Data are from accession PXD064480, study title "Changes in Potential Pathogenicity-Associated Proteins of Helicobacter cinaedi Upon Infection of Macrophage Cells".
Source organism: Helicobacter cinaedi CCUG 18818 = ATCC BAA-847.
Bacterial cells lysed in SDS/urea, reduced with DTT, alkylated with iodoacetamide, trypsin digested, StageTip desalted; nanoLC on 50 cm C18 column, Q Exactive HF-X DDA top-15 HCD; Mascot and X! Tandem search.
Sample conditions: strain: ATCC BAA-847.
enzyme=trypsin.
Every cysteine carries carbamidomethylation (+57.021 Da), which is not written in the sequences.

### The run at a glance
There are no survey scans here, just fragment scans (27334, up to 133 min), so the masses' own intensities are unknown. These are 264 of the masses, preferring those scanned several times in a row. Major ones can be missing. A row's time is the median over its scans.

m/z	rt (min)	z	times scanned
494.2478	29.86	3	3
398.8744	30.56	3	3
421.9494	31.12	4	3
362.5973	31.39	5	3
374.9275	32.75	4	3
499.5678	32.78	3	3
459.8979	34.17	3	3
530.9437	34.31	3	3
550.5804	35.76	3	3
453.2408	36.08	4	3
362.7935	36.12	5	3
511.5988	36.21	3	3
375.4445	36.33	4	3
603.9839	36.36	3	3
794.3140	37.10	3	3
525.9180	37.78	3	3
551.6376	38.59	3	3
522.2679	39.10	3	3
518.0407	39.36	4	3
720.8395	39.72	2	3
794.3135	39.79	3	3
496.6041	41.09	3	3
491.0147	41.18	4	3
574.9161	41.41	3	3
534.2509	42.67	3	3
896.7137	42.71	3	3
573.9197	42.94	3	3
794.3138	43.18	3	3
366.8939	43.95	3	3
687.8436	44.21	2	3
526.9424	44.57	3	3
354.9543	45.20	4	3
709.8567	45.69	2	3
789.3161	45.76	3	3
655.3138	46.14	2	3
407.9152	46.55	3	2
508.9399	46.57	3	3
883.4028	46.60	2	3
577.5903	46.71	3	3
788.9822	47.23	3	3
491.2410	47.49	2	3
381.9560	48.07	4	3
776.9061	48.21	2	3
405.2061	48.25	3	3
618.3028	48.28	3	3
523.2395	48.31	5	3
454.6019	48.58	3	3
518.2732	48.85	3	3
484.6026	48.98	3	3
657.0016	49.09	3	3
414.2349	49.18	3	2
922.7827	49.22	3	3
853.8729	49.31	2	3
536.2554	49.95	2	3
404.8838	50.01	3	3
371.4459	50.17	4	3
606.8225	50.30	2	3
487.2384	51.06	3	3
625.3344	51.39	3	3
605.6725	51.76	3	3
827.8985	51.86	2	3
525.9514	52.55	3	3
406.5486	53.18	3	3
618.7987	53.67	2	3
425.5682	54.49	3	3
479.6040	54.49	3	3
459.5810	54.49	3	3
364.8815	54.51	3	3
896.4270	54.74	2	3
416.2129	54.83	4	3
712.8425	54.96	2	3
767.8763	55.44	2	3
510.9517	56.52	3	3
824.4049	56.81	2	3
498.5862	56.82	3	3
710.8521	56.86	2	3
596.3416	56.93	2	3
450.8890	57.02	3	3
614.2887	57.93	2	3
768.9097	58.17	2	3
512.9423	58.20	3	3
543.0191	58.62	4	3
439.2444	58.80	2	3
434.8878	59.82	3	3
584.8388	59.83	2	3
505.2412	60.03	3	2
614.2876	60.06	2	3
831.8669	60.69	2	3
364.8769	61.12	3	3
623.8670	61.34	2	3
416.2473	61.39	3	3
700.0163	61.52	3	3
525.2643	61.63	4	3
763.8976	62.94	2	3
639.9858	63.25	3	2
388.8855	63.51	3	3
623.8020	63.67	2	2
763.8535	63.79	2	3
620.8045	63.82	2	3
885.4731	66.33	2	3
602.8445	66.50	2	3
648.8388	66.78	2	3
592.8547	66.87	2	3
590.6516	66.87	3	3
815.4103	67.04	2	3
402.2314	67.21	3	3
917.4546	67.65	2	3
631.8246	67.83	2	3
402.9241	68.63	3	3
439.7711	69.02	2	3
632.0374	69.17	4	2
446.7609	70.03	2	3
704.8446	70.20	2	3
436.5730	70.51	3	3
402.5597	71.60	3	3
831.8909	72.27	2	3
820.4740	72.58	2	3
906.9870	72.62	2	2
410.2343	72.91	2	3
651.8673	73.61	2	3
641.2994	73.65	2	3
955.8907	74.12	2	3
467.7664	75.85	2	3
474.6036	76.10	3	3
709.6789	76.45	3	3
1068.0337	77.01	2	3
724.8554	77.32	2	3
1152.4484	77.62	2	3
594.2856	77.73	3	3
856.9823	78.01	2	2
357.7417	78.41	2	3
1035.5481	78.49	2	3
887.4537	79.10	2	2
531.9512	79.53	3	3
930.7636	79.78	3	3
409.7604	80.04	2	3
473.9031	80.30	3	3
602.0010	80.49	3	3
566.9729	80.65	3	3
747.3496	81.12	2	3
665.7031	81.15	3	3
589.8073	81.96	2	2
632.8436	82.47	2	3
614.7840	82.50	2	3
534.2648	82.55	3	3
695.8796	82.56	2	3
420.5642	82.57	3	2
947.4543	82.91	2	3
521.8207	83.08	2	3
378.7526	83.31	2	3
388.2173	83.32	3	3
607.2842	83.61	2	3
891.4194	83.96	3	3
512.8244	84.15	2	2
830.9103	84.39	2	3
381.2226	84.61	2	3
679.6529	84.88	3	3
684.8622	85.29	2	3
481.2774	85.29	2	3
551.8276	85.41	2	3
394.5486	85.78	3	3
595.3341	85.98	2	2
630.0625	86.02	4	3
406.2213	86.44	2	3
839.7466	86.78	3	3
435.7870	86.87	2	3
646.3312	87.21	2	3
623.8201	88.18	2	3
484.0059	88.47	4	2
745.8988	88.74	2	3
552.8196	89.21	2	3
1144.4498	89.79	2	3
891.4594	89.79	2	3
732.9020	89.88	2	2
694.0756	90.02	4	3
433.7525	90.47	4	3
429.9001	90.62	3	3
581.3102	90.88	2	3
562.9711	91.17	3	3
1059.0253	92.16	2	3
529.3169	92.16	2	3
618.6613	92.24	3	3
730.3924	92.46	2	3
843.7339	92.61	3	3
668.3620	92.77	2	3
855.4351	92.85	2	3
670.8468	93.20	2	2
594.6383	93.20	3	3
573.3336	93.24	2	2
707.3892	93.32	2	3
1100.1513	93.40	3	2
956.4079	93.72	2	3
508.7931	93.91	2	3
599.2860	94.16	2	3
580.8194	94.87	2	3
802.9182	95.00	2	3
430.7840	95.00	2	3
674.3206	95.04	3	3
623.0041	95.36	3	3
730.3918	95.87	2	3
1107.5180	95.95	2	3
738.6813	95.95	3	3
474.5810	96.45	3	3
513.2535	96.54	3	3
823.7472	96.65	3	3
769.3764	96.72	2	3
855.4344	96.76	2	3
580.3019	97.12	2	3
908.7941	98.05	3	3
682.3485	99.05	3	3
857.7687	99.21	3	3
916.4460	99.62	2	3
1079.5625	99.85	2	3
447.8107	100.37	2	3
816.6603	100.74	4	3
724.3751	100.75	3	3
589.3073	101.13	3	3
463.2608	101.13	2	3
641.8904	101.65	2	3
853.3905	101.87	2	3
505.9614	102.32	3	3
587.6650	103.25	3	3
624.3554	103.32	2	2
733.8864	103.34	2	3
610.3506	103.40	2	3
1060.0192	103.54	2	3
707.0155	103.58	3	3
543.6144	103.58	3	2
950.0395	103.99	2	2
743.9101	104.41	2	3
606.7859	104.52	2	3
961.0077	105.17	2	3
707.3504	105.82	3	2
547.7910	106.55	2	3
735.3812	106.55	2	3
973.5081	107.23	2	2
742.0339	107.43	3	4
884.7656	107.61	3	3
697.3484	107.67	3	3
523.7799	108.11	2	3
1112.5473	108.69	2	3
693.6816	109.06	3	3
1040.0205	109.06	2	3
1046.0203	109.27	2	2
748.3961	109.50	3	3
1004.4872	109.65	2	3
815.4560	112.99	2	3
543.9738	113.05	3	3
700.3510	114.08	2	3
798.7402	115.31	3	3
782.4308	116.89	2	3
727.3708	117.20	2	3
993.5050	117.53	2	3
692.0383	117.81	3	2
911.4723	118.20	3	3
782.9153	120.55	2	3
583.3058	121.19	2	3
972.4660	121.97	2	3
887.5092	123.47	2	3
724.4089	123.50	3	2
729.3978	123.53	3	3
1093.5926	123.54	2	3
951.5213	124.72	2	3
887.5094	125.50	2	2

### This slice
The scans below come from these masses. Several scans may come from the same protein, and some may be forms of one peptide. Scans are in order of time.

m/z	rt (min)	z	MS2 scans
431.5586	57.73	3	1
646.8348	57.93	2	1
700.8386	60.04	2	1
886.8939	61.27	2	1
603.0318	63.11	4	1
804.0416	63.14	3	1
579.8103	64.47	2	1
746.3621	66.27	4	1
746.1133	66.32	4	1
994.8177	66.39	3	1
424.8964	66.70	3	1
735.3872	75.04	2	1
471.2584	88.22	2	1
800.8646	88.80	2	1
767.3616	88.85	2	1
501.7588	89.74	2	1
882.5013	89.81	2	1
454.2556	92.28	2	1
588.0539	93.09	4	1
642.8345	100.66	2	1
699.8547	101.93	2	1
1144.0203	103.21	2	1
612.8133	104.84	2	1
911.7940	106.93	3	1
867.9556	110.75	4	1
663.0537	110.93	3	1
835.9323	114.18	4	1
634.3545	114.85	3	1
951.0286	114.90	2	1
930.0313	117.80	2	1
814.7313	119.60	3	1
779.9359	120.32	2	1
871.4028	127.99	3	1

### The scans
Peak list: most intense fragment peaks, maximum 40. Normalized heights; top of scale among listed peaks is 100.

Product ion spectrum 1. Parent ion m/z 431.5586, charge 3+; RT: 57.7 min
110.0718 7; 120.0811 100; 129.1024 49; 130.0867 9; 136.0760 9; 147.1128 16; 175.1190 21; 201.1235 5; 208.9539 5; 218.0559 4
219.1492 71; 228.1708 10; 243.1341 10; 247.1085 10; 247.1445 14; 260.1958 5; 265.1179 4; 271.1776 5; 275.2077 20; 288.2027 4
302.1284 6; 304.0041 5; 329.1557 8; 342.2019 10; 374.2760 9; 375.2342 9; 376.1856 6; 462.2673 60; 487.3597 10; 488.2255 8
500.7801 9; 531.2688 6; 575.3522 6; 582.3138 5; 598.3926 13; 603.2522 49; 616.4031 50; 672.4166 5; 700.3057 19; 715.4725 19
Explained peaks: 175.12 y1 | 288.20 y2 | 375.23 y3 | 462.27 y4 | 575.35 y5 | 500.78 y9 2+ | 582.31 y10 2+ | 271.18 y2-NH3 | 488.23 b4-H2O | 603.25 b5-H2O | 302.13 b5-H2O 2+ | 700.31 b6-H2O | 265.12 a2 | 329.16 int GRD | 136.08 imm Y
Best hit: EYGRDPLSSIR (0.99)
Source protein: Arylsulfatase (HCBAA847_1113, A0AAI8MMP1)

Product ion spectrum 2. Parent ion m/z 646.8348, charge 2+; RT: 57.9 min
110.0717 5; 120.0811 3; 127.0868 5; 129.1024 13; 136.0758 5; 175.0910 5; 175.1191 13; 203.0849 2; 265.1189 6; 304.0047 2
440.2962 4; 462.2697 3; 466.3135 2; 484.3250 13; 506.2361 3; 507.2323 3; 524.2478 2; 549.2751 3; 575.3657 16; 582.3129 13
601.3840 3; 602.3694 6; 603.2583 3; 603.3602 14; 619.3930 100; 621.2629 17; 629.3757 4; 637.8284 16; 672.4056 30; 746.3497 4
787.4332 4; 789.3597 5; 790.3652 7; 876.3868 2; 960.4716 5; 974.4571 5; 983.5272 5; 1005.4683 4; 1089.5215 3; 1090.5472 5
The same neutral mass as scan 1, in a different charge state and at about the same time. Shared peaks include that scan's y1, y4 and y10 2+.
Explained peaks: 175.12 y1 | 462.27 y4 | 672.41 y6 | 787.43 y7 | 582.31 y10 2+ | 506.24 b4 | 621.26 b5 | 1005.47 b9 | 983.53 y9-NH3 | 603.26 b5-H2O | 265.12 a2 | 637.83 precursor-H2O 2+ | 136.08 imm Y
Best hit: EYGRDPLSSIR (0.99)
Source protein: Arylsulfatase (HCBAA847_1113, A0AAI8MMP1)

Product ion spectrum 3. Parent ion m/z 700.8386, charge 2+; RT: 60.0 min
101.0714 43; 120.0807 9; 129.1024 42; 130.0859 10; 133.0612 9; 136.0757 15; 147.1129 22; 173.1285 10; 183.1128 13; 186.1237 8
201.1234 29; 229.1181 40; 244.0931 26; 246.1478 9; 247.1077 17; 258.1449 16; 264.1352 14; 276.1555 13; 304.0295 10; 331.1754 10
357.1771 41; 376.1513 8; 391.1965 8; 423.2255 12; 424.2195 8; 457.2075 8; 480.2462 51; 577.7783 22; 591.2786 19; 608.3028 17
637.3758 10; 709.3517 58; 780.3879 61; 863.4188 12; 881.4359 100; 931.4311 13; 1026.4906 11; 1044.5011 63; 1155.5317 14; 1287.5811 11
Explained peaks: 147.11 y1 | 276.16 y2 | 423.23 y3 | 480.25 y4 | 608.30 y5 | 709.35 y6 | 780.39 y7 | 881.44 y8 | 1044.50 y9 | 1287.58 y11 | 229.12 b2 | 357.18 b3 | 129.10 y1-H2O | 130.09 y1-NH3 | 258.14 y2-H2O | 591.28 y5-NH3 | 863.42 y8-H2O | 1026.49 y9-H2O | 1155.53 y10-NH3 | 577.78 y10-H2O 2+ | 201.12 a2 | 244.09 int DQ | 101.07 imm Q | 120.08 imm F | 136.08 imm Y
Best hit: LDQYTATQGFEK (0.99)
Source protein: Arylsulfatase (HCBAA847_1113, A0AAI8MMP1)

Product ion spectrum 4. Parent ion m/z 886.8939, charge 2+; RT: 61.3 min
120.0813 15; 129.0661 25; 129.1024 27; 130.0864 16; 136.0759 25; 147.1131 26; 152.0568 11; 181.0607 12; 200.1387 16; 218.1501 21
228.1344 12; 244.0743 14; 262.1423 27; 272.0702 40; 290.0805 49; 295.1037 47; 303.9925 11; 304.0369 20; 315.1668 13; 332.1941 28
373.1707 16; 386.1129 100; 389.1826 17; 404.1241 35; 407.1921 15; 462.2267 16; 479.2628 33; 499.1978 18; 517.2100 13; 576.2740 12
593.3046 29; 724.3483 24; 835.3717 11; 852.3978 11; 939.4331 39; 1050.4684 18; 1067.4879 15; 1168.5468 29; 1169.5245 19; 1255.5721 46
Explained peaks: 147.11 y1 | 218.15 y2 | 332.19 y3 | 479.26 y4 | 593.30 y5 | 724.35 y6 | 852.40 y7 | 939.43 y8 | 1067.49 y9 | 1168.55 y10 | 1255.57 y11 | 290.08 b2 | 404.12 b3 | 517.21 b4 | 129.10 y1-H2O | 130.09 y1-NH3 | 200.14 y2-H2O | 315.17 y3-NH3 | 576.27 y5-NH3 | 835.37 y7-NH3 | 1050.47 y9-NH3 | 272.07 b2-H2O | 386.11 b3-H2O | 499.20 b4-H2O | 228.13 int NL | 120.08 imm F
Best hit: ECNLSTQSQMNFNAK as its M+1 isotope (0.99)
Source protein: Gp5/Type VI secretion system Vgr protein OB-fold domain-containing protein (HCBAA847_1443, A0AAI8MN75)

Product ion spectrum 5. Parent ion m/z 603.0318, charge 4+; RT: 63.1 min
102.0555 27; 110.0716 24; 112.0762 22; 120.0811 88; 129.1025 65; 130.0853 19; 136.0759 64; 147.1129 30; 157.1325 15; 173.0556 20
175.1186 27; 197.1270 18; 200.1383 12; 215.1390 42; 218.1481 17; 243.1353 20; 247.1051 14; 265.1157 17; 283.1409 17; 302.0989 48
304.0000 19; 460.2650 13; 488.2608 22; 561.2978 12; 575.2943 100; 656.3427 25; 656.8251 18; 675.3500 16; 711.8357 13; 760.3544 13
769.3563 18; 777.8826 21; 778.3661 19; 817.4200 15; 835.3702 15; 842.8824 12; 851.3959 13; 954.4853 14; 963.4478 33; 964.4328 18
Explained peaks: 147.11 y1 | 218.15 y2 | 954.49 y8 | 656.34 y12 2+ | 777.88 y14 2+ | 173.06 b2 | 302.10 b3 | 129.10 y1-H2O | 130.09 y1-NH3 | 200.14 y2-H2O | 769.36 y14-NH3 2+ | 102.06 imm E | 110.07 imm H | 120.08 imm F | 136.08 imm Y
Best hit: DGEIEYFNEGTAQHNDKELAK as its M+1 isotope (0.90)
Source protein: Arylsulfatase (HCBAA847_1113, A0AAI8MMP1)

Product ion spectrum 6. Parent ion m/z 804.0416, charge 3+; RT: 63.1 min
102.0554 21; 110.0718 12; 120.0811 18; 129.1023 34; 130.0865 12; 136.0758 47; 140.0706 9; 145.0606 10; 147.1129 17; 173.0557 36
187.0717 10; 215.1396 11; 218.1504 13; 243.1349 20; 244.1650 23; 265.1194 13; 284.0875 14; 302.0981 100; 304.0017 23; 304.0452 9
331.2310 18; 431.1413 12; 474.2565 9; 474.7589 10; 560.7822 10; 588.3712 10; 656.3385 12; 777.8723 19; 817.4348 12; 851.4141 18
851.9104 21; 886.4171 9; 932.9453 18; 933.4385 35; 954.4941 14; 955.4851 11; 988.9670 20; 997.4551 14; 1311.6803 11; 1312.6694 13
Explained peaks: 147.11 y1 | 218.15 y2 | 331.23 y3 | 588.37 y5 | 817.43 y7 | 954.49 y8 | 1311.68 y12 | 656.34 y12 2+ | 777.87 y14 2+ | 851.41 y15 2+ | 932.95 y16 2+ | 997.46 y17 2+ | 173.06 b2 | 302.10 b3 | 129.10 y1-H2O | 130.09 y1-NH3 | 988.97 y17-NH3 2+ | 284.09 b3-H2O | 145.06 a2 | 187.07 int GE | 215.14 int EI-CO | 243.13 int EI | 102.06 imm E | 110.07 imm H | 120.08 imm F | 136.08 imm Y | 851.91 y15 2+ M+1
Best hit: DGEIEYFNEGTAQHNDKELAK as its M+2 isotope (0.99)
Source protein: Arylsulfatase (HCBAA847_1113, A0AAI8MMP1)

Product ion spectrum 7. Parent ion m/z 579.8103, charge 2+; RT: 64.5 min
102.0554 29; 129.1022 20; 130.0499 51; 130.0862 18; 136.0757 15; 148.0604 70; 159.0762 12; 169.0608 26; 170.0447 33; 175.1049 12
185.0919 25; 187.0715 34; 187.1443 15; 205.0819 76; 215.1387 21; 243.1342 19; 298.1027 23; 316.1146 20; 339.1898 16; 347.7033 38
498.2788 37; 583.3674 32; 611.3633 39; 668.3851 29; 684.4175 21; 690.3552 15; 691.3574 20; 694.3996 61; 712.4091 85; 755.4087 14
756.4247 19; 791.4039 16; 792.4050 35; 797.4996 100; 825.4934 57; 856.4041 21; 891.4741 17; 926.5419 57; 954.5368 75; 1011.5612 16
Explained peaks: 148.06 y1 | 205.08 y2 | 498.28 b4 | 611.36 b5 | 712.41 b6 | 825.49 b7 | 954.54 b8 | 1011.56 b9 | 130.05 y1-H2O | 187.07 y2-H2O | 316.11 y3-H2O | 694.40 b6-H2O | 347.70 b6-H2O 2+ | 583.37 a5 | 684.42 a6 | 797.50 a7 | 926.54 a8 | 187.14 int LT-CO | 215.14 int LT | 243.13 int IE | 102.06 imm E
Best hit: RNINLTIEGE (0.99)
Source protein: histidine kinase (cheA, A0AAI8QHY6)

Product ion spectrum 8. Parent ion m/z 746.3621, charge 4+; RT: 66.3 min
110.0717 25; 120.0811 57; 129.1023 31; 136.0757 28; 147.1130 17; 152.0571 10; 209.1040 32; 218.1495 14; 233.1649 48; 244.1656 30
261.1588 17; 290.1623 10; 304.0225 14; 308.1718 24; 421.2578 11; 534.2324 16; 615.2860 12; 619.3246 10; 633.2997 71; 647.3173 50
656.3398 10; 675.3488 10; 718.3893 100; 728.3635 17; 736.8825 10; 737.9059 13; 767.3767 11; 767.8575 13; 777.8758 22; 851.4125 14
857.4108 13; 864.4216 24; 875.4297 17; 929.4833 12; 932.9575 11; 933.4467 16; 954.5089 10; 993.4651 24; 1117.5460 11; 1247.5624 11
Explained peaks: 147.11 y1 | 218.15 y2 | 954.51 y8 | 656.34 y12 2+ | 777.88 y14 2+ | 851.41 y15 2+ | 932.96 y16 2+ | 261.16 b2 | 875.43 b8 | 1117.55 b10 | 129.10 y1-H2O | 619.32 y11-NH3 2+ | 728.36 b7-H2O | 857.41 b8-H2O | 233.16 a2 | 110.07 imm H | 120.08 imm F | 136.08 imm Y
Best hit: FIANKDGEIEYFNEGTAQHNDKELAK as its M+1 isotope (0.90)
Source protein: Arylsulfatase (HCBAA847_1113, A0AAI8MMP1)

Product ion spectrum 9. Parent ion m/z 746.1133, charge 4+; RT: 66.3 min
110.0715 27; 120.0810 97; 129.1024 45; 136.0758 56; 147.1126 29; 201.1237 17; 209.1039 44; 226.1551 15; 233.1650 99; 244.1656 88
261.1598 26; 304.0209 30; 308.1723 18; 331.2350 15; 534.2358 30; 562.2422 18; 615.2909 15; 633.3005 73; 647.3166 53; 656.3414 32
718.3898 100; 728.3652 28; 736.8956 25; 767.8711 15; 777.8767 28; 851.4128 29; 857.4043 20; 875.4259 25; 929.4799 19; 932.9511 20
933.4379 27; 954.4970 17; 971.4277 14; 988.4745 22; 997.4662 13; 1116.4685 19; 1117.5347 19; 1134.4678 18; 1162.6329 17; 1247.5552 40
Explained peaks: 147.11 y1 | 331.24 y3 | 954.50 y8 | 656.34 y12 2+ | 777.88 y14 2+ | 851.41 y15 2+ | 932.95 y16 2+ | 997.47 y17 2+ | 261.16 b2 | 875.43 b8 | 1117.53 b10 | 129.10 y1-H2O | 201.12 y2-NH3 | 988.47 y17-H2O 2+ | 728.37 b7-H2O | 857.40 b8-H2O | 233.17 a2 | 110.07 imm H | 120.08 imm F | 136.08 imm Y
Best hit: FIANKDGEIEYFNEGTAQHNDKELAK (0.90)
Source protein: Arylsulfatase (HCBAA847_1113, A0AAI8MMP1)

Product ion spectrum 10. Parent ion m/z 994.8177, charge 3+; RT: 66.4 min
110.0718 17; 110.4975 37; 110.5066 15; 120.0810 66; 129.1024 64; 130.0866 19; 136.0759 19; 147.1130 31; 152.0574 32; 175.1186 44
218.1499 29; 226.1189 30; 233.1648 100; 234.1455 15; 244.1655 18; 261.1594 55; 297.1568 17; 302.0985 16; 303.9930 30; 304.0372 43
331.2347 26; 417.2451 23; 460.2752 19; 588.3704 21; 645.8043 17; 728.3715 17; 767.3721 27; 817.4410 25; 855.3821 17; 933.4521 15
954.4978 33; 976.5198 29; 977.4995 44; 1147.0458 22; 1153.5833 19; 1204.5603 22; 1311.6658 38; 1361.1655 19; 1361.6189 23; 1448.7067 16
Explained peaks: 147.11 y1 | 218.15 y2 | 331.23 y3 | 460.28 y4 | 588.37 y5 | 817.44 y7 | 954.50 y8 | 1153.58 y10 | 1311.67 y12 | 1147.05 y20 2+ | 1204.56 y21 2+ | 261.16 b2 | 129.10 y1-H2O | 130.09 y1-NH3 | 728.37 b7-H2O | 855.38 b15-H2O 2+ | 233.16 a2 | 302.10 int DGE | 110.07 imm H | 120.08 imm F | 136.08 imm Y
Best hit: FIANKDGEIEYFNEGTAQHNDKELAK as its M+1 isotope (0.90)
Source protein: Arylsulfatase (HCBAA847_1113, A0AAI8MMP1)

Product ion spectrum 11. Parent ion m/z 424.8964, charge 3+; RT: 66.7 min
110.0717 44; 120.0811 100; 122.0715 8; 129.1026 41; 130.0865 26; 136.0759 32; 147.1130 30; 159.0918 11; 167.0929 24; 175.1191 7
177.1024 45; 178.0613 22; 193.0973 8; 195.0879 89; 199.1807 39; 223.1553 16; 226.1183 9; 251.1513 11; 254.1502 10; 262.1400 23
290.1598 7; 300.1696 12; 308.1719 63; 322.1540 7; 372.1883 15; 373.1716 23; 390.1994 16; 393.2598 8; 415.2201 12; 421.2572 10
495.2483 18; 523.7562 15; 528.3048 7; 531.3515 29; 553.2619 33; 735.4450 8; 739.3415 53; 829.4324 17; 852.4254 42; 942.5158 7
Explained peaks: 147.11 y1 | 262.14 y2 | 390.20 y3 | 553.26 y4 | 739.34 y5 | 852.43 y6 | 495.25 y7 2+ | 523.76 y8 2+ | 421.26 b4 | 129.10 y1-H2O | 130.09 y1-NH3 | 372.19 y3-H2O | 373.17 y3-NH3 | 199.18 a2 | 393.26 a4 | 167.09 int GH-CO | 195.09 int GH | 223.16 int HI-CO | 251.15 int HI | 300.17 int IW | 308.17 int IGH | 110.07 imm H | 136.08 imm Y | 159.09 imm W
Best hit: LIGHIWYQDK (0.99)
Source protein: Arylsulfatase (HCBAA847_1113, A0AAI8MMP1)

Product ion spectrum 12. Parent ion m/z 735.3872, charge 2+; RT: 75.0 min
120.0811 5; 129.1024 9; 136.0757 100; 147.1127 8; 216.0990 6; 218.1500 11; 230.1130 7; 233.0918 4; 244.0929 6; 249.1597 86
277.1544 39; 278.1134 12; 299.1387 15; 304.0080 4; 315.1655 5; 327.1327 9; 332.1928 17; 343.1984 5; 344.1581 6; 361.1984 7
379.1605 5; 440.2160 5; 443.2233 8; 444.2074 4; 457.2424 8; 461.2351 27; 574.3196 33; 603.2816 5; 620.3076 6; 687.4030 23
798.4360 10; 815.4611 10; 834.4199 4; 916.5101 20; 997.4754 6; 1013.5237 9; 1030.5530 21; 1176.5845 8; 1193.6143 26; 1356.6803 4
Explained peaks: 147.11 y1 | 218.15 y2 | 332.19 y3 | 461.24 y4 | 574.32 y5 | 687.40 y6 | 815.46 y7 | 916.51 y8 | 1030.55 y9 | 1193.61 y10 | 1356.68 y11 | 277.15 b2 | 440.22 b3 | 129.10 y1-H2O | 315.17 y3-NH3 | 443.22 y4-H2O | 444.21 y4-NH3 | 798.44 y7-NH3 | 1013.52 y9-NH3 | 1176.58 y10-NH3 | 249.16 a2 | 216.10 int NT | 230.11 int TQ | 244.09 int EN | 278.11 int YN | 299.14 int YY-CO | 327.13 int YY | 343.20 int TQI | 344.16 int NTQ | 379.16 int YNT | 457.24 int NTQI | 136.08 imm Y
Best hit: IYYNTQIIENAK (0.99)
Source protein: Arylsulfatase (HCBAA847_1113, A0AAI8MMP1)

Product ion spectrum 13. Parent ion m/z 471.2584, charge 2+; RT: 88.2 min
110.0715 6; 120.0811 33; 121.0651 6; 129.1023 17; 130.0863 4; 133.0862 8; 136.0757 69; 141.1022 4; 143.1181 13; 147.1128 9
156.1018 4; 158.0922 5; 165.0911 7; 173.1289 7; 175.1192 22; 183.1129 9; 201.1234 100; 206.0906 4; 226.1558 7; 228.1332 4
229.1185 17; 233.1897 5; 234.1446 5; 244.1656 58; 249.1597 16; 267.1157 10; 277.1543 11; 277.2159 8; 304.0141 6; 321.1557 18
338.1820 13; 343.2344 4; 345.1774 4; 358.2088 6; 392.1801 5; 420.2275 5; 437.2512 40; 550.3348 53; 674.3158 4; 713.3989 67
Explained peaks: 175.12 y1 | 338.18 y2 | 437.25 y3 | 550.33 y4 | 713.40 y5 | 229.12 b2 | 392.18 b3 | 158.09 y1-NH3 | 321.16 y2-NH3 | 420.23 y3-NH3 | 201.12 a2 | 249.16 int LY-CO | 277.15 int LY | 136.08 imm Y
Best hit: DLYLVYR (0.99)
Source protein: Arylsulfatase (HCBAA847_1113, A0AAI8MMP1)

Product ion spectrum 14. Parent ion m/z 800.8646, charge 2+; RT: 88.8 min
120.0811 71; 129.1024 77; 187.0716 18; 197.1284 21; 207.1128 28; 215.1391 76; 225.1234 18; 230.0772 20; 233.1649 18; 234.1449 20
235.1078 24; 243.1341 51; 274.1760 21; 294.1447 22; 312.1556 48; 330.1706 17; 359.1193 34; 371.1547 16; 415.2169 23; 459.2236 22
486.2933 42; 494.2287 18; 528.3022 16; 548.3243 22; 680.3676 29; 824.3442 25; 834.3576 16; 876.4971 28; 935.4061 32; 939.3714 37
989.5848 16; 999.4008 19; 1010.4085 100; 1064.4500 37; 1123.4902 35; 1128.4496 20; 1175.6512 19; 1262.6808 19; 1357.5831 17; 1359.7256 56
Explained peaks: 234.14 y2 | 494.23 y4 | 824.34 y7 | 939.37 y8 | 1010.41 y9 | 1123.49 y10 | 1357.58 y12 | 243.13 b2 | 129.10 y1-H2O | 225.12 b2-H2O | 312.16 b3-H2O | 459.22 b4-H2O | 215.14 a2 | 187.07 int AD | 207.11 int SF-CO | 230.08 int DN | 235.11 int SF | 120.08 imm F
Best hit: ELSFIADNTDMESK as its M+1 isotope (0.99)
Source protein: Gp5/Type VI secretion system Vgr protein OB-fold domain-containing protein (HCBAA847_1443, A0AAI8MN75)

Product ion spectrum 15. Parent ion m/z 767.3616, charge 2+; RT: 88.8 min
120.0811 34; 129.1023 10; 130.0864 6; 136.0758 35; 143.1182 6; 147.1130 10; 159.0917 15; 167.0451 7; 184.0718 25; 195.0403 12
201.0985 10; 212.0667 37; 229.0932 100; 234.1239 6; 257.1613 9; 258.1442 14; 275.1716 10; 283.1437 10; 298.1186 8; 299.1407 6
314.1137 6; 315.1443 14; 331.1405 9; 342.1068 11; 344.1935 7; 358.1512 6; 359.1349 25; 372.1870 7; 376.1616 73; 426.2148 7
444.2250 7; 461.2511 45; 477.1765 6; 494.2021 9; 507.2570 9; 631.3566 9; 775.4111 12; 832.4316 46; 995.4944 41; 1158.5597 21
Explained peaks: 147.11 y1 | 275.17 y2 | 461.25 y3 | 631.36 y5 | 775.41 y7 | 832.43 y8 | 995.49 y9 | 1158.56 y10 | 229.09 b2 | 376.16 b3 | 129.10 y1-H2O | 130.09 y1-NH3 | 257.16 y2-H2O | 258.14 y2-NH3 | 444.23 y3-NH3 | 212.07 b2-NH3 | 358.15 b3-H2O | 359.13 b3-NH3 | 201.10 a2 | 315.14 int WQ | 120.08 imm F | 136.08 imm Y | 159.09 imm W
Best hit: NNFYYGGSGIWQK (0.99)
Source protein: Arylsulfatase (HCBAA847_1113, A0AAI8MMP1)

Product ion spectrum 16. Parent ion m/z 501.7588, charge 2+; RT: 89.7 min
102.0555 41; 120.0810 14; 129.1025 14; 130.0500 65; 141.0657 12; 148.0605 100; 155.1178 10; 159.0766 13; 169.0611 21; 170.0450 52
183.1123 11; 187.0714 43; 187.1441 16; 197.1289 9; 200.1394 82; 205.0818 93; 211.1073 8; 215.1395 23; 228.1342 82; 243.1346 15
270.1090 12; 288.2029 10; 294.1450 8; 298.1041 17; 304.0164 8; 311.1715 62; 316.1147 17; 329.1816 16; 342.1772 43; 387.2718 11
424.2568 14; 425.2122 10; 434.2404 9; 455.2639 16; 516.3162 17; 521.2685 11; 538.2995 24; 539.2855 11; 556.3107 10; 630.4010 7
Relative to scan 7, the neutral mass is about 156.10 Da lighter. Recurring here: that scan's y1 and y2. Shifted by that mass: that scan's b4 to 342.18 (b3 here), b5 to 455.26 (b4 here), b6 to 556.31 (b5 here).
Explained peaks: 148.06 y1 | 205.08 y2 | 228.13 b2 | 342.18 b3 | 455.26 b4 | 556.31 b5 | 130.05 y1-H2O | 187.07 y2-H2O | 316.11 y3-H2O | 211.11 b2-NH3 | 538.30 b5-H2O | 539.29 b5-NH3 | 200.14 a2 | 187.14 int LT-CO | 197.13 int LT-H2O | 215.14 int LT | 243.13 int IE | 311.17 int NLT-H2O | 329.18 int NLT | 102.06 imm E
Best hit: NINLTIEGE (0.99)
Source protein: histidine kinase (cheA, A0AAI8QHY6)

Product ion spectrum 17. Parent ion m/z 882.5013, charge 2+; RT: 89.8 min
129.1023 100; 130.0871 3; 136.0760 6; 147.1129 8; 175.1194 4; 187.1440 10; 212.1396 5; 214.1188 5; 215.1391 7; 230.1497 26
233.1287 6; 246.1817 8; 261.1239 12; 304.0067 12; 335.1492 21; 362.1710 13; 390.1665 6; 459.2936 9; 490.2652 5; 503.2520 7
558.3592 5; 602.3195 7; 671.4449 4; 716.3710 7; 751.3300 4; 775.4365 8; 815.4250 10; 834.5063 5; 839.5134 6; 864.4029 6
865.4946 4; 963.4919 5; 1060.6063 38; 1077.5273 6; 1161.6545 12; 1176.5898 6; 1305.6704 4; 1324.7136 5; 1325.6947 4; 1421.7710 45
Explained peaks: 147.11 y1 | 246.18 y2 | 459.29 y4 | 558.36 y5 | 671.44 y6 | 834.51 y7 | 1060.61 y9 | 1161.65 y10 | 1324.71 y11 | 1421.77 y12 | 775.44 y13 2+ | 215.14 b2 | 129.10 y1-H2O | 130.09 y1-NH3 | 187.14 a2 | 362.17 int PYT | 390.17 int PEY | 490.27 int TKPY | 503.25 int PEYL | 602.32 int PEYLV | 751.33 int PYTPEY | 136.08 imm Y
Best hit: ITKPYTPEYLVNVVK (0.99)
Source protein: histidine kinase (cheA, A0AAI8QHY6)

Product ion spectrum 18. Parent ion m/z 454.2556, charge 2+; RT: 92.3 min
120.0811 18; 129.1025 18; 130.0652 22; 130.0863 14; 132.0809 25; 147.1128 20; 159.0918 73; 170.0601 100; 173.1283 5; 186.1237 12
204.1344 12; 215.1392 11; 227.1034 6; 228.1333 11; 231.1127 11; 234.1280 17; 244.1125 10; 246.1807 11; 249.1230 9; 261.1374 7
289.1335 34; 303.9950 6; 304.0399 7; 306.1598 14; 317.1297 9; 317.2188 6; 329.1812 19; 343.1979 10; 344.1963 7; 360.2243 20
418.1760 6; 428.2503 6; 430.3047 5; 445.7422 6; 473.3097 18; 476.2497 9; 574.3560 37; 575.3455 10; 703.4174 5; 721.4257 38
Explained peaks: 147.11 y1 | 246.18 y2 | 360.22 y3 | 473.31 y4 | 574.36 y5 | 721.43 y6 | 129.10 y1-H2O | 130.09 y1-NH3 | 343.20 y3-NH3 | 703.42 y6-H2O | 306.16 a2 | 445.74 precursor-NH3 2+ | 215.14 int TL | 228.13 int LN | 231.11 int FT-H2O | 249.12 int FT | 329.18 int TLN | 428.25 int TLNV | 476.25 int FTLN | 120.08 imm F | 159.09 imm W
Best hit: WFTLNVK (0.99)
Source protein: Cpp29 (cpp29, A0AAI8QHB6)

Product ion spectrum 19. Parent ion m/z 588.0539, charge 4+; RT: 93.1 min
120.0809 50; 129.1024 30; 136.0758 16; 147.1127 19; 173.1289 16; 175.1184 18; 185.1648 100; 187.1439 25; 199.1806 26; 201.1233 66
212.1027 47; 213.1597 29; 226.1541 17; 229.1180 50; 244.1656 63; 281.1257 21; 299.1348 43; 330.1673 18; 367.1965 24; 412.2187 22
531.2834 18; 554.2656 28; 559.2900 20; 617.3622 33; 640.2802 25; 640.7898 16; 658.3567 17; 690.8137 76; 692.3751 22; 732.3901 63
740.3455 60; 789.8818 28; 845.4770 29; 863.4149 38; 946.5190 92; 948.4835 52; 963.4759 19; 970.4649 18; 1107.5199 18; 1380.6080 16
Explained peaks: 147.11 y1 | 244.17 y2 | 692.38 y5 | 970.46 y7 | 1107.52 y8 | 554.27 y8 2+ | 1380.61 y11 | 690.81 y11 2+ | 740.35 y12 2+ | 789.88 y13 2+ | 863.41 y14 2+ | 963.48 y16 2+ | 213.16 b2 | 129.10 y1-H2O | 226.15 y2-H2O | 185.16 a2 | 173.13 int SL-CO | 201.12 int SL | 212.10 int PN | 281.13 int PNS-H2O | 299.13 int PNS | 412.22 int LPNS | 559.29 int PNSLF | 658.36 int PNSLFV | 120.08 imm F | 136.08 imm Y
Best hit: VLPNSLFVVTGDHYDREYPK (0.99)
Source protein: Arylsulfatase (HCBAA847_1113, A0AAI8MMP1)

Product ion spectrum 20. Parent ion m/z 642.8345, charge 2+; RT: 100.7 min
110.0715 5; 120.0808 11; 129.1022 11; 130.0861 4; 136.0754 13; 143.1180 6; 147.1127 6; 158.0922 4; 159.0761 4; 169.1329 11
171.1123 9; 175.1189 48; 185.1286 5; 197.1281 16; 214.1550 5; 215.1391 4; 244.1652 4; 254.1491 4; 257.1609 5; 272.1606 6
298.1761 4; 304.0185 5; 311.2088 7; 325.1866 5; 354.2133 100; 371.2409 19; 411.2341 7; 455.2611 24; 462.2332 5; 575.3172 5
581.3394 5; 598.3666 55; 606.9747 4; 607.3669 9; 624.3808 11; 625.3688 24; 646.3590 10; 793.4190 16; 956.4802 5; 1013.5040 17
Explained peaks: 175.12 y1 | 462.23 y4 | 575.32 y5 | 646.36 y6 | 793.42 y7 | 956.48 y8 | 1013.50 y9 | 159.08 b2 | 272.16 b3 | 158.09 y1-NH3 | 254.15 b3-H2O | 244.17 a3 | 120.08 imm F | 136.08 imm Y
Best hit: SALGYFAIATDR (0.99)
Source protein: Arylsulfatase (HCBAA847_1113, A0AAI8MMP1)

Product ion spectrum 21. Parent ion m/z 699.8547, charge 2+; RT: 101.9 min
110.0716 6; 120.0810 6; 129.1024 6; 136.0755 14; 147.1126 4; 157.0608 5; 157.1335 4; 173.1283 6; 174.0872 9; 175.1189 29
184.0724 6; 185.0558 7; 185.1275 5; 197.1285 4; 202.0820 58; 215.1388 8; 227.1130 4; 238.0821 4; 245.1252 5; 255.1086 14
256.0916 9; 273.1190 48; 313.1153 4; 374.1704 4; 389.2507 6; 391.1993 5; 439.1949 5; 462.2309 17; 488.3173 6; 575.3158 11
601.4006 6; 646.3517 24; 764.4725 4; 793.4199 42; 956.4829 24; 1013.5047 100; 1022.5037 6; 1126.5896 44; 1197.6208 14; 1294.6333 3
Against scan 20, the neutral mass is about 114.04 Da heavier. Shared peaks include that scan's y1, y4, y5, y6, y7, y8 and y9. Moved by the same mass: that scan's b2 to 273.12 (b3 here).
Explained peaks: 175.12 y1 | 462.23 y4 | 575.32 y5 | 646.35 y6 | 793.42 y7 | 956.48 y8 | 1013.50 y9 | 1126.59 y10 | 1197.62 y11 | 202.08 b2 | 273.12 b3 | 374.17 y3-NH3 | 184.07 b2-H2O | 185.06 b2-NH3 | 255.11 b3-H2O | 256.09 b3-NH3 | 174.09 a2 | 245.13 a3 | 157.13 int AL-CO | 185.13 int AL | 439.19 int GYFA | 120.08 imm F | 136.08 imm Y
Best hit: NSALGYFAIATDR (0.99)
Source protein: Arylsulfatase (HCBAA847_1113, A0AAI8MMP1)

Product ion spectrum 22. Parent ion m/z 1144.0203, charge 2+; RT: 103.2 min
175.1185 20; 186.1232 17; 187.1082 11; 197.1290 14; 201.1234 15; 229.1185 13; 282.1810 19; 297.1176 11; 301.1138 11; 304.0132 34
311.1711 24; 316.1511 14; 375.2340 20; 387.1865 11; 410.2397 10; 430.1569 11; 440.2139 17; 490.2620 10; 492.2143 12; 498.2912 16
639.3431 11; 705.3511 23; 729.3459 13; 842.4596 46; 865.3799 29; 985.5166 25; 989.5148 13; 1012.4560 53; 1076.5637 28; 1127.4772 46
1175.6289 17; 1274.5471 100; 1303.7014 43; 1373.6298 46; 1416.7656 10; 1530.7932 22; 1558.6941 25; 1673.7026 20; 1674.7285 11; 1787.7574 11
Explained peaks: no ion series assigned
Best hit: no peptide assigned

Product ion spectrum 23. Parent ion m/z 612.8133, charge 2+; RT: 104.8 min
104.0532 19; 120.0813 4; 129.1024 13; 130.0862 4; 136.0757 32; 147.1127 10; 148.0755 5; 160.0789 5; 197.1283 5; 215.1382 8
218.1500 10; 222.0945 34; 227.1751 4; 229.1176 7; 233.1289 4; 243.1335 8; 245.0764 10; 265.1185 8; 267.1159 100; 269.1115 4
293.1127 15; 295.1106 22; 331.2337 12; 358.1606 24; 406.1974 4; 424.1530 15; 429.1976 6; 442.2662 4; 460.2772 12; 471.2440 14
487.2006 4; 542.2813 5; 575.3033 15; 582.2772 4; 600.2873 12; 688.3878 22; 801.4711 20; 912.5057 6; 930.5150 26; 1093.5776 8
Explained peaks: 147.11 y1 | 218.15 y2 | 331.23 y3 | 460.28 y4 | 575.30 y5 | 688.39 y6 | 801.47 y7 | 930.52 y8 | 1093.58 y9 | 295.11 b2 | 424.15 b3 | 129.10 y1-H2O | 130.09 y1-NH3 | 442.27 y4-H2O | 912.51 y8-H2O | 267.12 a2 | 215.14 int EI-CO | 227.18 int II | 229.12 int ID | 243.13 int EI | 245.08 int DE | 265.12 int YE-CO | 293.11 int YE | 358.16 int IDE | 406.20 int YEI | 429.20 int DELA | 471.24 int EIID | 104.05 imm M | 136.08 imm Y
Best hit: MYEIIDELAK (0.99)
Source protein: Cpp29 (cpp29, A0AAI8QHB6)

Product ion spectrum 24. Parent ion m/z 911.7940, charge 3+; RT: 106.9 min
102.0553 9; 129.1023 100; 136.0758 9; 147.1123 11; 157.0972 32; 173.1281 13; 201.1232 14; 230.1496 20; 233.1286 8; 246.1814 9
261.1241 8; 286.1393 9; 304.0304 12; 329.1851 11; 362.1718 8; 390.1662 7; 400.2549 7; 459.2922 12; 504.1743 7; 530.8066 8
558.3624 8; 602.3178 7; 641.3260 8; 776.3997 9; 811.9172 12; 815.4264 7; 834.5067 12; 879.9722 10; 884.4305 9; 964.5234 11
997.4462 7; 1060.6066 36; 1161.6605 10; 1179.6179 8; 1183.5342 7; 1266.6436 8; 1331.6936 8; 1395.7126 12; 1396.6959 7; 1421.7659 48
Relative to scan 17, the neutral mass is about 969.37 Da heavier. Recurring here: scan 17's y1, y2, y4, y5, y7, y9, y10 and y12.
Explained peaks: 147.11 y1 | 246.18 y2 | 173.13 y3 2+ | 459.29 y4 | 230.15 y4 2+ | 558.36 y5 | 834.51 y7 | 1060.61 y9 | 530.81 y9 2+ | 1161.66 y10 | 1421.77 y12 | 157.10 b2 | 286.14 b3 | 129.10 a2 | 233.13 int PY-CO | 261.12 int PY | 362.17 int PYT | 390.17 int PEY | 602.32 int PEYLV | 102.06 imm E | 136.08 imm Y
Best hit: GVESGM[+15.9949]TEYITKPYTPEYLVNVVK (0.90)
Source protein: histidine kinase (cheA, A0AAI8QHY6)

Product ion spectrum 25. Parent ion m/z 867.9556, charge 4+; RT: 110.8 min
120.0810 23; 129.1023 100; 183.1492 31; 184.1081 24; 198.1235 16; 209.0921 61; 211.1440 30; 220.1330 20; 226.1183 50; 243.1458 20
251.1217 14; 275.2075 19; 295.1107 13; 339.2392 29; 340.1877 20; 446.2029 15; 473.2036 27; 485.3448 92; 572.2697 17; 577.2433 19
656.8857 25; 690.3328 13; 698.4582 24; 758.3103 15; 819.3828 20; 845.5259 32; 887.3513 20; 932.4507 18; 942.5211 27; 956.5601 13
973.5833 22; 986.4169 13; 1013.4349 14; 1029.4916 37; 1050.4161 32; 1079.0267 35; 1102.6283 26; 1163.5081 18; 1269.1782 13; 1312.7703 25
Explained peaks: 275.21 y2 | 485.34 y4 | 698.46 y6 | 845.53 y7 | 973.58 y8 | 1102.63 y9 | 1312.77 y11 | 656.89 y11 2+ | 942.52 y16 2+ | 1269.18 y22 2+ | 243.15 b2 | 819.38 b7 | 1029.49 b18 2+ | 1079.03 b19 2+ | 129.10 y1-H2O | 956.56 y8-NH3 | 226.12 b2-NH3 | 183.15 int PL-CO | 211.14 int PL | 339.24 int PLK | 340.19 int PLE | 446.20 int PSFN | 473.20 int PPYD | 572.27 int PPYDV | 577.24 int PSFNM | 690.33 int PSFNMI | 120.08 imm F
Best hit: NKPSFNMILTTSNHPPYDVPLEQFNVPLKK (0.90)
Source protein: Arylsulfatase (HCBAA847_1113, A0AAI8MMP1)

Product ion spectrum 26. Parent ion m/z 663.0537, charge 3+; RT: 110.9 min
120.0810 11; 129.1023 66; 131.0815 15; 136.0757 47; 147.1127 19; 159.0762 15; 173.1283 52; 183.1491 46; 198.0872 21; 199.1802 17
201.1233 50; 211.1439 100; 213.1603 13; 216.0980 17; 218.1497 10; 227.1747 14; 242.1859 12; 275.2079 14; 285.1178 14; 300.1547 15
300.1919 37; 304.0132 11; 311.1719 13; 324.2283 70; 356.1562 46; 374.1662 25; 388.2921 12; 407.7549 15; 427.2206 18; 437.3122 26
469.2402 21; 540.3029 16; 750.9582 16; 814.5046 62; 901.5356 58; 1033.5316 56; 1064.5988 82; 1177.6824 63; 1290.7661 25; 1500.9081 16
Explained peaks: 147.11 y1 | 275.21 y2 | 388.29 y3 | 814.50 y7 | 407.75 y7 2+ | 901.54 y8 | 1064.60 y9 | 1177.68 y10 | 1290.77 y11 | 1500.91 y13 | 750.96 y13 2+ | 159.08 b2 | 374.17 b4 | 129.10 y1-H2O | 356.16 b4-H2O | 469.24 b5-H2O | 131.08 a2 | 173.13 int SL-CO | 183.15 int IP-CO | 198.09 int NT-H2O | 199.18 int LI-CO | 201.12 int SL | 211.14 int IP | 216.10 int NT | 227.17 int LI | 242.19 int IK | 324.23 int IPL | 427.22 int PSLE | 437.31 int IPLI | 540.30 int PSLEI | 136.08 imm Y
Best hit: ASNTIPLIIYSPSLEIKK (0.99)
Source protein: Arylsulfatase (HCBAA847_1113, A0AAI8MMP1)

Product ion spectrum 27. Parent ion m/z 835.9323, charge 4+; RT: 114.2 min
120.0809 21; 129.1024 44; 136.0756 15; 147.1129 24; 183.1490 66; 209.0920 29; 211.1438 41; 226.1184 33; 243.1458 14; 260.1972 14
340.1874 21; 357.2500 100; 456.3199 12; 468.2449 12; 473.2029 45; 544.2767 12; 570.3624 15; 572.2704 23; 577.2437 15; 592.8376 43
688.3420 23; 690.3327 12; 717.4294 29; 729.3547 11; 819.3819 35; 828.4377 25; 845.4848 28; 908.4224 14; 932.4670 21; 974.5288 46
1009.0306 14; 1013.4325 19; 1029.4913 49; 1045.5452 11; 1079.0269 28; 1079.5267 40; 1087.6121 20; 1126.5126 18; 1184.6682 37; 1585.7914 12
Against scan 25, the neutral mass is about 128.09 Da lighter. Shared peaks include scan 25's b2, b7, b18 2+ and b19 2+. Moved by the same mass: that scan's y2 to 147.11 (y1 here), y4 to 357.25 (y3 here), y6 to 570.36 (y5 here), y7 to 717.43 (y6 here), y8 to 845.48 (y7 here).
Explained peaks: 147.11 y1 | 260.20 y2 | 357.25 y3 | 456.32 y4 | 570.36 y5 | 717.43 y6 | 845.48 y7 | 974.53 y8 | 1087.61 y9 | 1184.67 y10 | 592.84 y10 2+ | 243.15 b2 | 688.34 b6 | 819.38 b7 | 932.47 b8 | 1045.55 b9 | 1585.79 b14 | 1029.49 b18 2+ | 1079.03 b19 2+ | 129.10 y1-H2O | 226.12 b2-NH3 | 183.15 int PL-CO | 211.14 int PL | 340.19 int PLE | 468.24 int PLEQ | 473.20 int PPYD | 572.27 int PPYDV | 577.24 int PSFNM | 690.33 int PSFNMI | 729.35 int PLEQFN | 120.08 imm F | 136.08 imm Y | 1079.53 b19 2+ M+1
Best hit: NKPSFNMILTTSNHPPYDVPLEQFNVPLK (0.99)
Source protein: Arylsulfatase (HCBAA847_1113, A0AAI8MMP1)

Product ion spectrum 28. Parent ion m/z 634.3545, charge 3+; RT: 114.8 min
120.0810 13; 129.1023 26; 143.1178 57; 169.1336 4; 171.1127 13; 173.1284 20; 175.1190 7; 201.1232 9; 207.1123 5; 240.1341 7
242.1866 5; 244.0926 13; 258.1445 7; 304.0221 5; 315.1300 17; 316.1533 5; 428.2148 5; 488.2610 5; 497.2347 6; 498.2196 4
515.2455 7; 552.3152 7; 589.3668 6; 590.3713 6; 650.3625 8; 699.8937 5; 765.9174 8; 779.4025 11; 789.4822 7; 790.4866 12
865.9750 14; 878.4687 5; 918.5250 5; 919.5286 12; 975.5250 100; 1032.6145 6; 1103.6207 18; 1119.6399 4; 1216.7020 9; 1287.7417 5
Explained peaks: 175.12 y1 | 650.36 y5 | 779.40 y6 | 878.47 y7 | 975.53 y8 | 488.26 y8 2+ | 1103.62 y9 | 552.32 y9 2+ | 1216.70 y10 | 1287.74 y11 | 765.92 y13 2+ | 865.98 y15 2+ | 171.11 b2 | 258.14 b3 | 699.89 y12-NH3 2+ | 240.13 b3-H2O | 143.12 a2 | 173.13 int IS-CO | 201.12 int IS | 242.19 int LK | 244.09 int DQ | 315.13 int DQA | 428.21 int LDQA | 120.08 imm F
Best hit: GISLDQALKPVENTFLR (0.99)
Source protein: Arylsulfatase (HCBAA847_1113, A0AAI8MMP1)

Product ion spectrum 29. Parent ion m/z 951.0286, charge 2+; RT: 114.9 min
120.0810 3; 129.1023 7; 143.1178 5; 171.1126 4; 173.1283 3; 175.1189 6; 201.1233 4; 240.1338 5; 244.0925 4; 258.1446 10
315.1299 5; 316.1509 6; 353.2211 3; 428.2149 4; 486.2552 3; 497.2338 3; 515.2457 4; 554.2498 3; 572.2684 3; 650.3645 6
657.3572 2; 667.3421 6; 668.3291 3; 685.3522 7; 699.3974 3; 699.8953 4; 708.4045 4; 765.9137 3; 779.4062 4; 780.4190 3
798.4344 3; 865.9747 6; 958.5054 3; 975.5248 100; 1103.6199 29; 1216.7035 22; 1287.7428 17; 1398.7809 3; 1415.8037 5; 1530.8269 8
Same neutral mass as scan 28, in a different charge state and at about the same time. Recurring here: that scan's y5, y6, y8, y9, y10, y11, y13 2+ and y15 2+.
Explained peaks: 175.12 y1 | 650.36 y5 | 779.41 y6 | 975.52 y8 | 1103.62 y9 | 1216.70 y10 | 1287.74 y11 | 1415.80 y12 | 708.40 y12 2+ | 1530.83 y13 | 765.91 y13 2+ | 865.97 y15 2+ | 171.11 b2 | 258.14 b3 | 486.26 b5 | 685.35 b7 | 798.43 b8 | 958.51 y8-NH3 | 1398.78 y12-NH3 | 699.40 y12-H2O 2+ | 699.90 y12-NH3 2+ | 240.13 b3-H2O | 353.22 b4-H2O | 667.34 b7-H2O | 668.33 b7-NH3 | 780.42 b8-H2O | 143.12 a2 | 657.36 a7 | 173.13 int IS-CO | 201.12 int IS | 244.09 int DQ | 315.13 int DQA | 316.15 int SLD | 428.21 int LDQA | 120.08 imm F
Best hit: GISLDQALKPVENTFLR (0.99)
Source protein: Arylsulfatase (HCBAA847_1113, A0AAI8MMP1)

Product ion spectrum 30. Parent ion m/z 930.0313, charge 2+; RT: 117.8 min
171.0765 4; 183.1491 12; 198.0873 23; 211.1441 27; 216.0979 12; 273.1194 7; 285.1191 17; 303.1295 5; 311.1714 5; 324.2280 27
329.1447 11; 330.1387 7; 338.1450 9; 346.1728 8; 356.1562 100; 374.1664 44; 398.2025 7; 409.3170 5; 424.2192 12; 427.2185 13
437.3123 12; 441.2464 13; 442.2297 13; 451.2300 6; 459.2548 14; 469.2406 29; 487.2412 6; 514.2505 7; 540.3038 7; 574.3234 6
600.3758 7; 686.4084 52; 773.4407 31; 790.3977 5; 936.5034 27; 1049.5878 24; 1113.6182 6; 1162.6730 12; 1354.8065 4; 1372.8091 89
Relative to scan 26, this peptide measures about 128.09 Da lighter. Shared peaks include scan 26's b4. Shifted by that mass: scan 26's y7 to 686.41 (y6 here), y8 to 773.44 (y7 here), y9 to 936.50 (y8 here), y10 to 1049.59 (y9 here), y11 to 1162.67 (y10 here).
Explained peaks: 686.41 y6 | 773.44 y7 | 936.50 y8 | 1049.59 y9 | 1162.67 y10 | 1372.81 y12 | 273.12 b3 | 374.17 b4 | 1354.81 y12-H2O | 356.16 b4-H2O | 469.24 b5-H2O | 346.17 a4 | 183.15 int IP-CO | 198.09 int NT-H2O | 211.14 int IP | 216.10 int NT | 285.12 int SNT-H2O | 303.13 int SNT | 324.23 int IPL | 427.22 int PSLE | 437.31 int IPLI | 540.30 int PSLEI | 600.38 int PLIIY
Best hit: ASNTIPLIIYSPSLEIK (0.99)
Source protein: Arylsulfatase (HCBAA847_1113, A0AAI8MMP1)

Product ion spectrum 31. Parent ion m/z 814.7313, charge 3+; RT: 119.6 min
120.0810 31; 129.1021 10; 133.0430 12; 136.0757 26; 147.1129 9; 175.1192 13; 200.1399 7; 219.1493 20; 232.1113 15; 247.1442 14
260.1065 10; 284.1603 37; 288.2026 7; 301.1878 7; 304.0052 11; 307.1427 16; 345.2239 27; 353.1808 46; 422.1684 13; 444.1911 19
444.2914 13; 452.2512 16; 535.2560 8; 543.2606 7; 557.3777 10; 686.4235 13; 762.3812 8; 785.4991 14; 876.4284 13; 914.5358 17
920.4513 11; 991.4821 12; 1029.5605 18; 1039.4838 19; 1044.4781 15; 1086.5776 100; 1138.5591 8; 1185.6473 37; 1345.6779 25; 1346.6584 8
Explained peaks: 147.11 y1 | 307.14 y2 | 422.17 y3 | 535.26 y4 | 762.38 y6 | 876.43 y7 | 1039.48 y8 | 1138.56 y9 | 1044.48 b10 | 129.10 y1-H2O | 120.08 imm F | 133.04 imm C(cam) | 136.08 imm Y
Best hit: GNDKDLACLGIFVYNNLIDCK (0.90)
Source protein: Cpp29 (cpp29, A0AAI8QHB6)

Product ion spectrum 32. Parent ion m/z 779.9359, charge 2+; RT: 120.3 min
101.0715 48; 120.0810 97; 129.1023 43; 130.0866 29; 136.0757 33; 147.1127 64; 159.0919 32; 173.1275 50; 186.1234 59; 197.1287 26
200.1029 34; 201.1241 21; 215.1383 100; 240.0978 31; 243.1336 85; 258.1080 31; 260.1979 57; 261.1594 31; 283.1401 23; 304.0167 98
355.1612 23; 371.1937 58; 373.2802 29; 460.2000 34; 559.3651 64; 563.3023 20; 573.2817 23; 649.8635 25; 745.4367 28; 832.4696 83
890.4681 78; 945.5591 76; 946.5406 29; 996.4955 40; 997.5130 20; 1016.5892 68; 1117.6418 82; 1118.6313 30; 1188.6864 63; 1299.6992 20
Explained peaks: 147.11 y1 | 260.20 y2 | 373.28 y3 | 559.37 y4 | 745.44 y5 | 832.47 y6 | 945.56 y7 | 1016.59 y8 | 1117.64 y9 | 1188.69 y10 | 243.13 b2 | 371.19 b3 | 129.10 y1-H2O | 130.09 y1-NH3 | 1299.70 y11-NH3 | 649.86 y11-H2O 2+ | 215.14 a2 | 173.13 int LS-CO | 200.10 int QA | 201.12 int LS | 240.10 int EQ-H2O | 258.11 int EQ | 460.20 int SWW | 573.28 int LSWW | 101.07 imm Q | 159.09 imm W
Best hit: LEQATALSWWILK (0.99)
Source protein: Arylsulfatase (HCBAA847_1113, A0AAI8MMP1)

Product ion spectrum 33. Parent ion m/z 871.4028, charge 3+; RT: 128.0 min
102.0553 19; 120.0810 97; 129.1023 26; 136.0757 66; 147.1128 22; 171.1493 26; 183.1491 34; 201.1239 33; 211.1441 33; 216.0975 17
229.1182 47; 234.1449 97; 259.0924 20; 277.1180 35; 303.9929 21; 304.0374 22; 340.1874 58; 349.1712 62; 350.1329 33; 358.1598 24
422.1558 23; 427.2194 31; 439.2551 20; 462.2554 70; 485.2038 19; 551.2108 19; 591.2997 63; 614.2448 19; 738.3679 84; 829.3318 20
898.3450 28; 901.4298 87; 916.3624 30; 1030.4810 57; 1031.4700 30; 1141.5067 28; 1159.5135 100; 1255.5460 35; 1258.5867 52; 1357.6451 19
Explained peaks: 147.11 y1 | 234.14 y2 | 349.17 y3 | 462.26 y4 | 591.30 y5 | 738.37 y6 | 901.43 y7 | 1030.48 y8 | 1159.51 y9 | 1258.59 y10 | 1357.65 y11 | 350.13 b3 | 614.24 b5 | 829.33 b7 | 916.36 b8 | 1255.55 b11 | 129.10 y1-H2O | 1141.51 y9-H2O | 898.35 b8-H2O | 183.15 int PL-CO | 201.12 int EV-CO | 211.14 int PL | 216.10 int SQ | 229.12 int EV | 259.09 int EE | 277.12 int FE | 340.19 int PLE | 358.16 int VEE | 422.16 int EEY | 427.22 int SPLE | 439.26 int PLEV | 102.06 imm E | 120.08 imm F | 136.08 imm Y
Best hit: FSDYTSQSPLEVVEEYFELDSK (0.99)
Source protein: Arylsulfatase (HCBAA847_1113, A0AAI8MMP1)

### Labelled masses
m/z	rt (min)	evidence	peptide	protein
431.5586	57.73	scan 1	EYGRDPLSSIR	Arylsulfatase (A0AAI8MMP1)
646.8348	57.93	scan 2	EYGRDPLSSIR	Arylsulfatase (A0AAI8MMP1)
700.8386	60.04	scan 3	LDQYTATQGFEK	Arylsulfatase (A0AAI8MMP1)
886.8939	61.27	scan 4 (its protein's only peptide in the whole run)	ECNLSTQSQMNFNAK as its M+1 isotope	Gp5/Type VI secretion system Vgr protein OB-fold domain-containing protein (A0AAI8MN75) (rests on one peptide)
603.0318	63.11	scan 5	DGEIEYFNEGTAQHNDKELAK as its M+1 isotope	Arylsulfatase (A0AAI8MMP1)
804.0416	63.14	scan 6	DGEIEYFNEGTAQHNDKELAK as its M+2 isotope	Arylsulfatase (A0AAI8MMP1)
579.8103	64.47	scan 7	RNINLTIEGE	cheA
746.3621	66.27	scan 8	FIANKDGEIEYFNEGTAQHNDKELAK as its M+1 isotope	Arylsulfatase (A0AAI8MMP1)
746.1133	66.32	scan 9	FIANKDGEIEYFNEGTAQHNDKELAK	Arylsulfatase (A0AAI8MMP1)
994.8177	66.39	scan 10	FIANKDGEIEYFNEGTAQHNDKELAK as its M+1 isotope	Arylsulfatase (A0AAI8MMP1)
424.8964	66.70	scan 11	LIGHIWYQDK	Arylsulfatase (A0AAI8MMP1)
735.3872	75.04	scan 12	IYYNTQIIENAK	Arylsulfatase (A0AAI8MMP1)
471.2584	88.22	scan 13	DLYLVYR	Arylsulfatase (A0AAI8MMP1)
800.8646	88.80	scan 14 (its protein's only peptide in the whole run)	ELSFIADNTDMESK as its M+1 isotope	Gp5/Type VI secretion system Vgr protein OB-fold domain-containing protein (A0AAI8MN75) (rests on one peptide)
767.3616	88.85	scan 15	NNFYYGGSGIWQK	Arylsulfatase (A0AAI8MMP1)
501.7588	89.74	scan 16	NINLTIEGE	cheA
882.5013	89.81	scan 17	ITKPYTPEYLVNVVK	cheA
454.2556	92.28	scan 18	WFTLNVK	cpp29
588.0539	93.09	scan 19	VLPNSLFVVTGDHYDREYPK	Arylsulfatase (A0AAI8MMP1)
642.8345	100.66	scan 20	SALGYFAIATDR	Arylsulfatase (A0AAI8MMP1)
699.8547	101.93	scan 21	NSALGYFAIATDR	Arylsulfatase (A0AAI8MMP1)
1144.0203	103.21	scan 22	unknown	-
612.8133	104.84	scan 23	MYEIIDELAK	cpp29
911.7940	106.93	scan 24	GVESGM[+15.9949]TEYITKPYTPEYLVNVVK	cheA
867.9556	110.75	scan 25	NKPSFNMILTTSNHPPYDVPLEQFNVPLKK	Arylsulfatase (A0AAI8MMP1)
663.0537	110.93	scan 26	ASNTIPLIIYSPSLEIKK	Arylsulfatase (A0AAI8MMP1)
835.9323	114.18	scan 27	NKPSFNMILTTSNHPPYDVPLEQFNVPLK	Arylsulfatase (A0AAI8MMP1)
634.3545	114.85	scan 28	GISLDQALKPVENTFLR	Arylsulfatase (A0AAI8MMP1)
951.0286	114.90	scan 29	GISLDQALKPVENTFLR	Arylsulfatase (A0AAI8MMP1)
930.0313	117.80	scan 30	ASNTIPLIIYSPSLEIK	Arylsulfatase (A0AAI8MMP1)
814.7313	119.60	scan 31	GNDKDLACLGIFVYNNLIDCK	cpp29
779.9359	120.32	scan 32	LEQATALSWWILK	Arylsulfatase (A0AAI8MMP1)
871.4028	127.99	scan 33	FSDYTSQSPLEVVEEYFELDSK	Arylsulfatase (A0AAI8MMP1)

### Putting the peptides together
- Scans 1, 2, 3, 5, 6, 8, 9, 10, 11, 12, 13, 15, 19, 20, 21, 25, 26, 27, 28, 29, 30, 32 and 33: 18 peptides of Arylsulfatase (HCBAA847_1113, A0AAI8MMP1). These scans cover residues 142-152, 187-203, 212-218, 228-249, 365-401, 433-462, 480-489, 501-520, 527-544, 588-626 and 632-644 of its 656 residues.
- Scans 4 and 14: 2 peptides of Gp5/Type VI secretion system Vgr protein OB-fold domain-containing protein (HCBAA847_1443, A0AAI8MN75). These scans cover residues 888-902 and 920-933 of its 986 residues.
- Scans 7, 16, 17 and 24: 4 peptides of histidine kinase (cheA, A0AAI8QHY6). These scans cover residues 757-790 of its 790 residues.
- Scans 18, 23 and 31: 3 peptides of Cpp29 (cpp29, A0AAI8QHB6). These scans cover residues 37-46 and 62-89 of its 112 residues.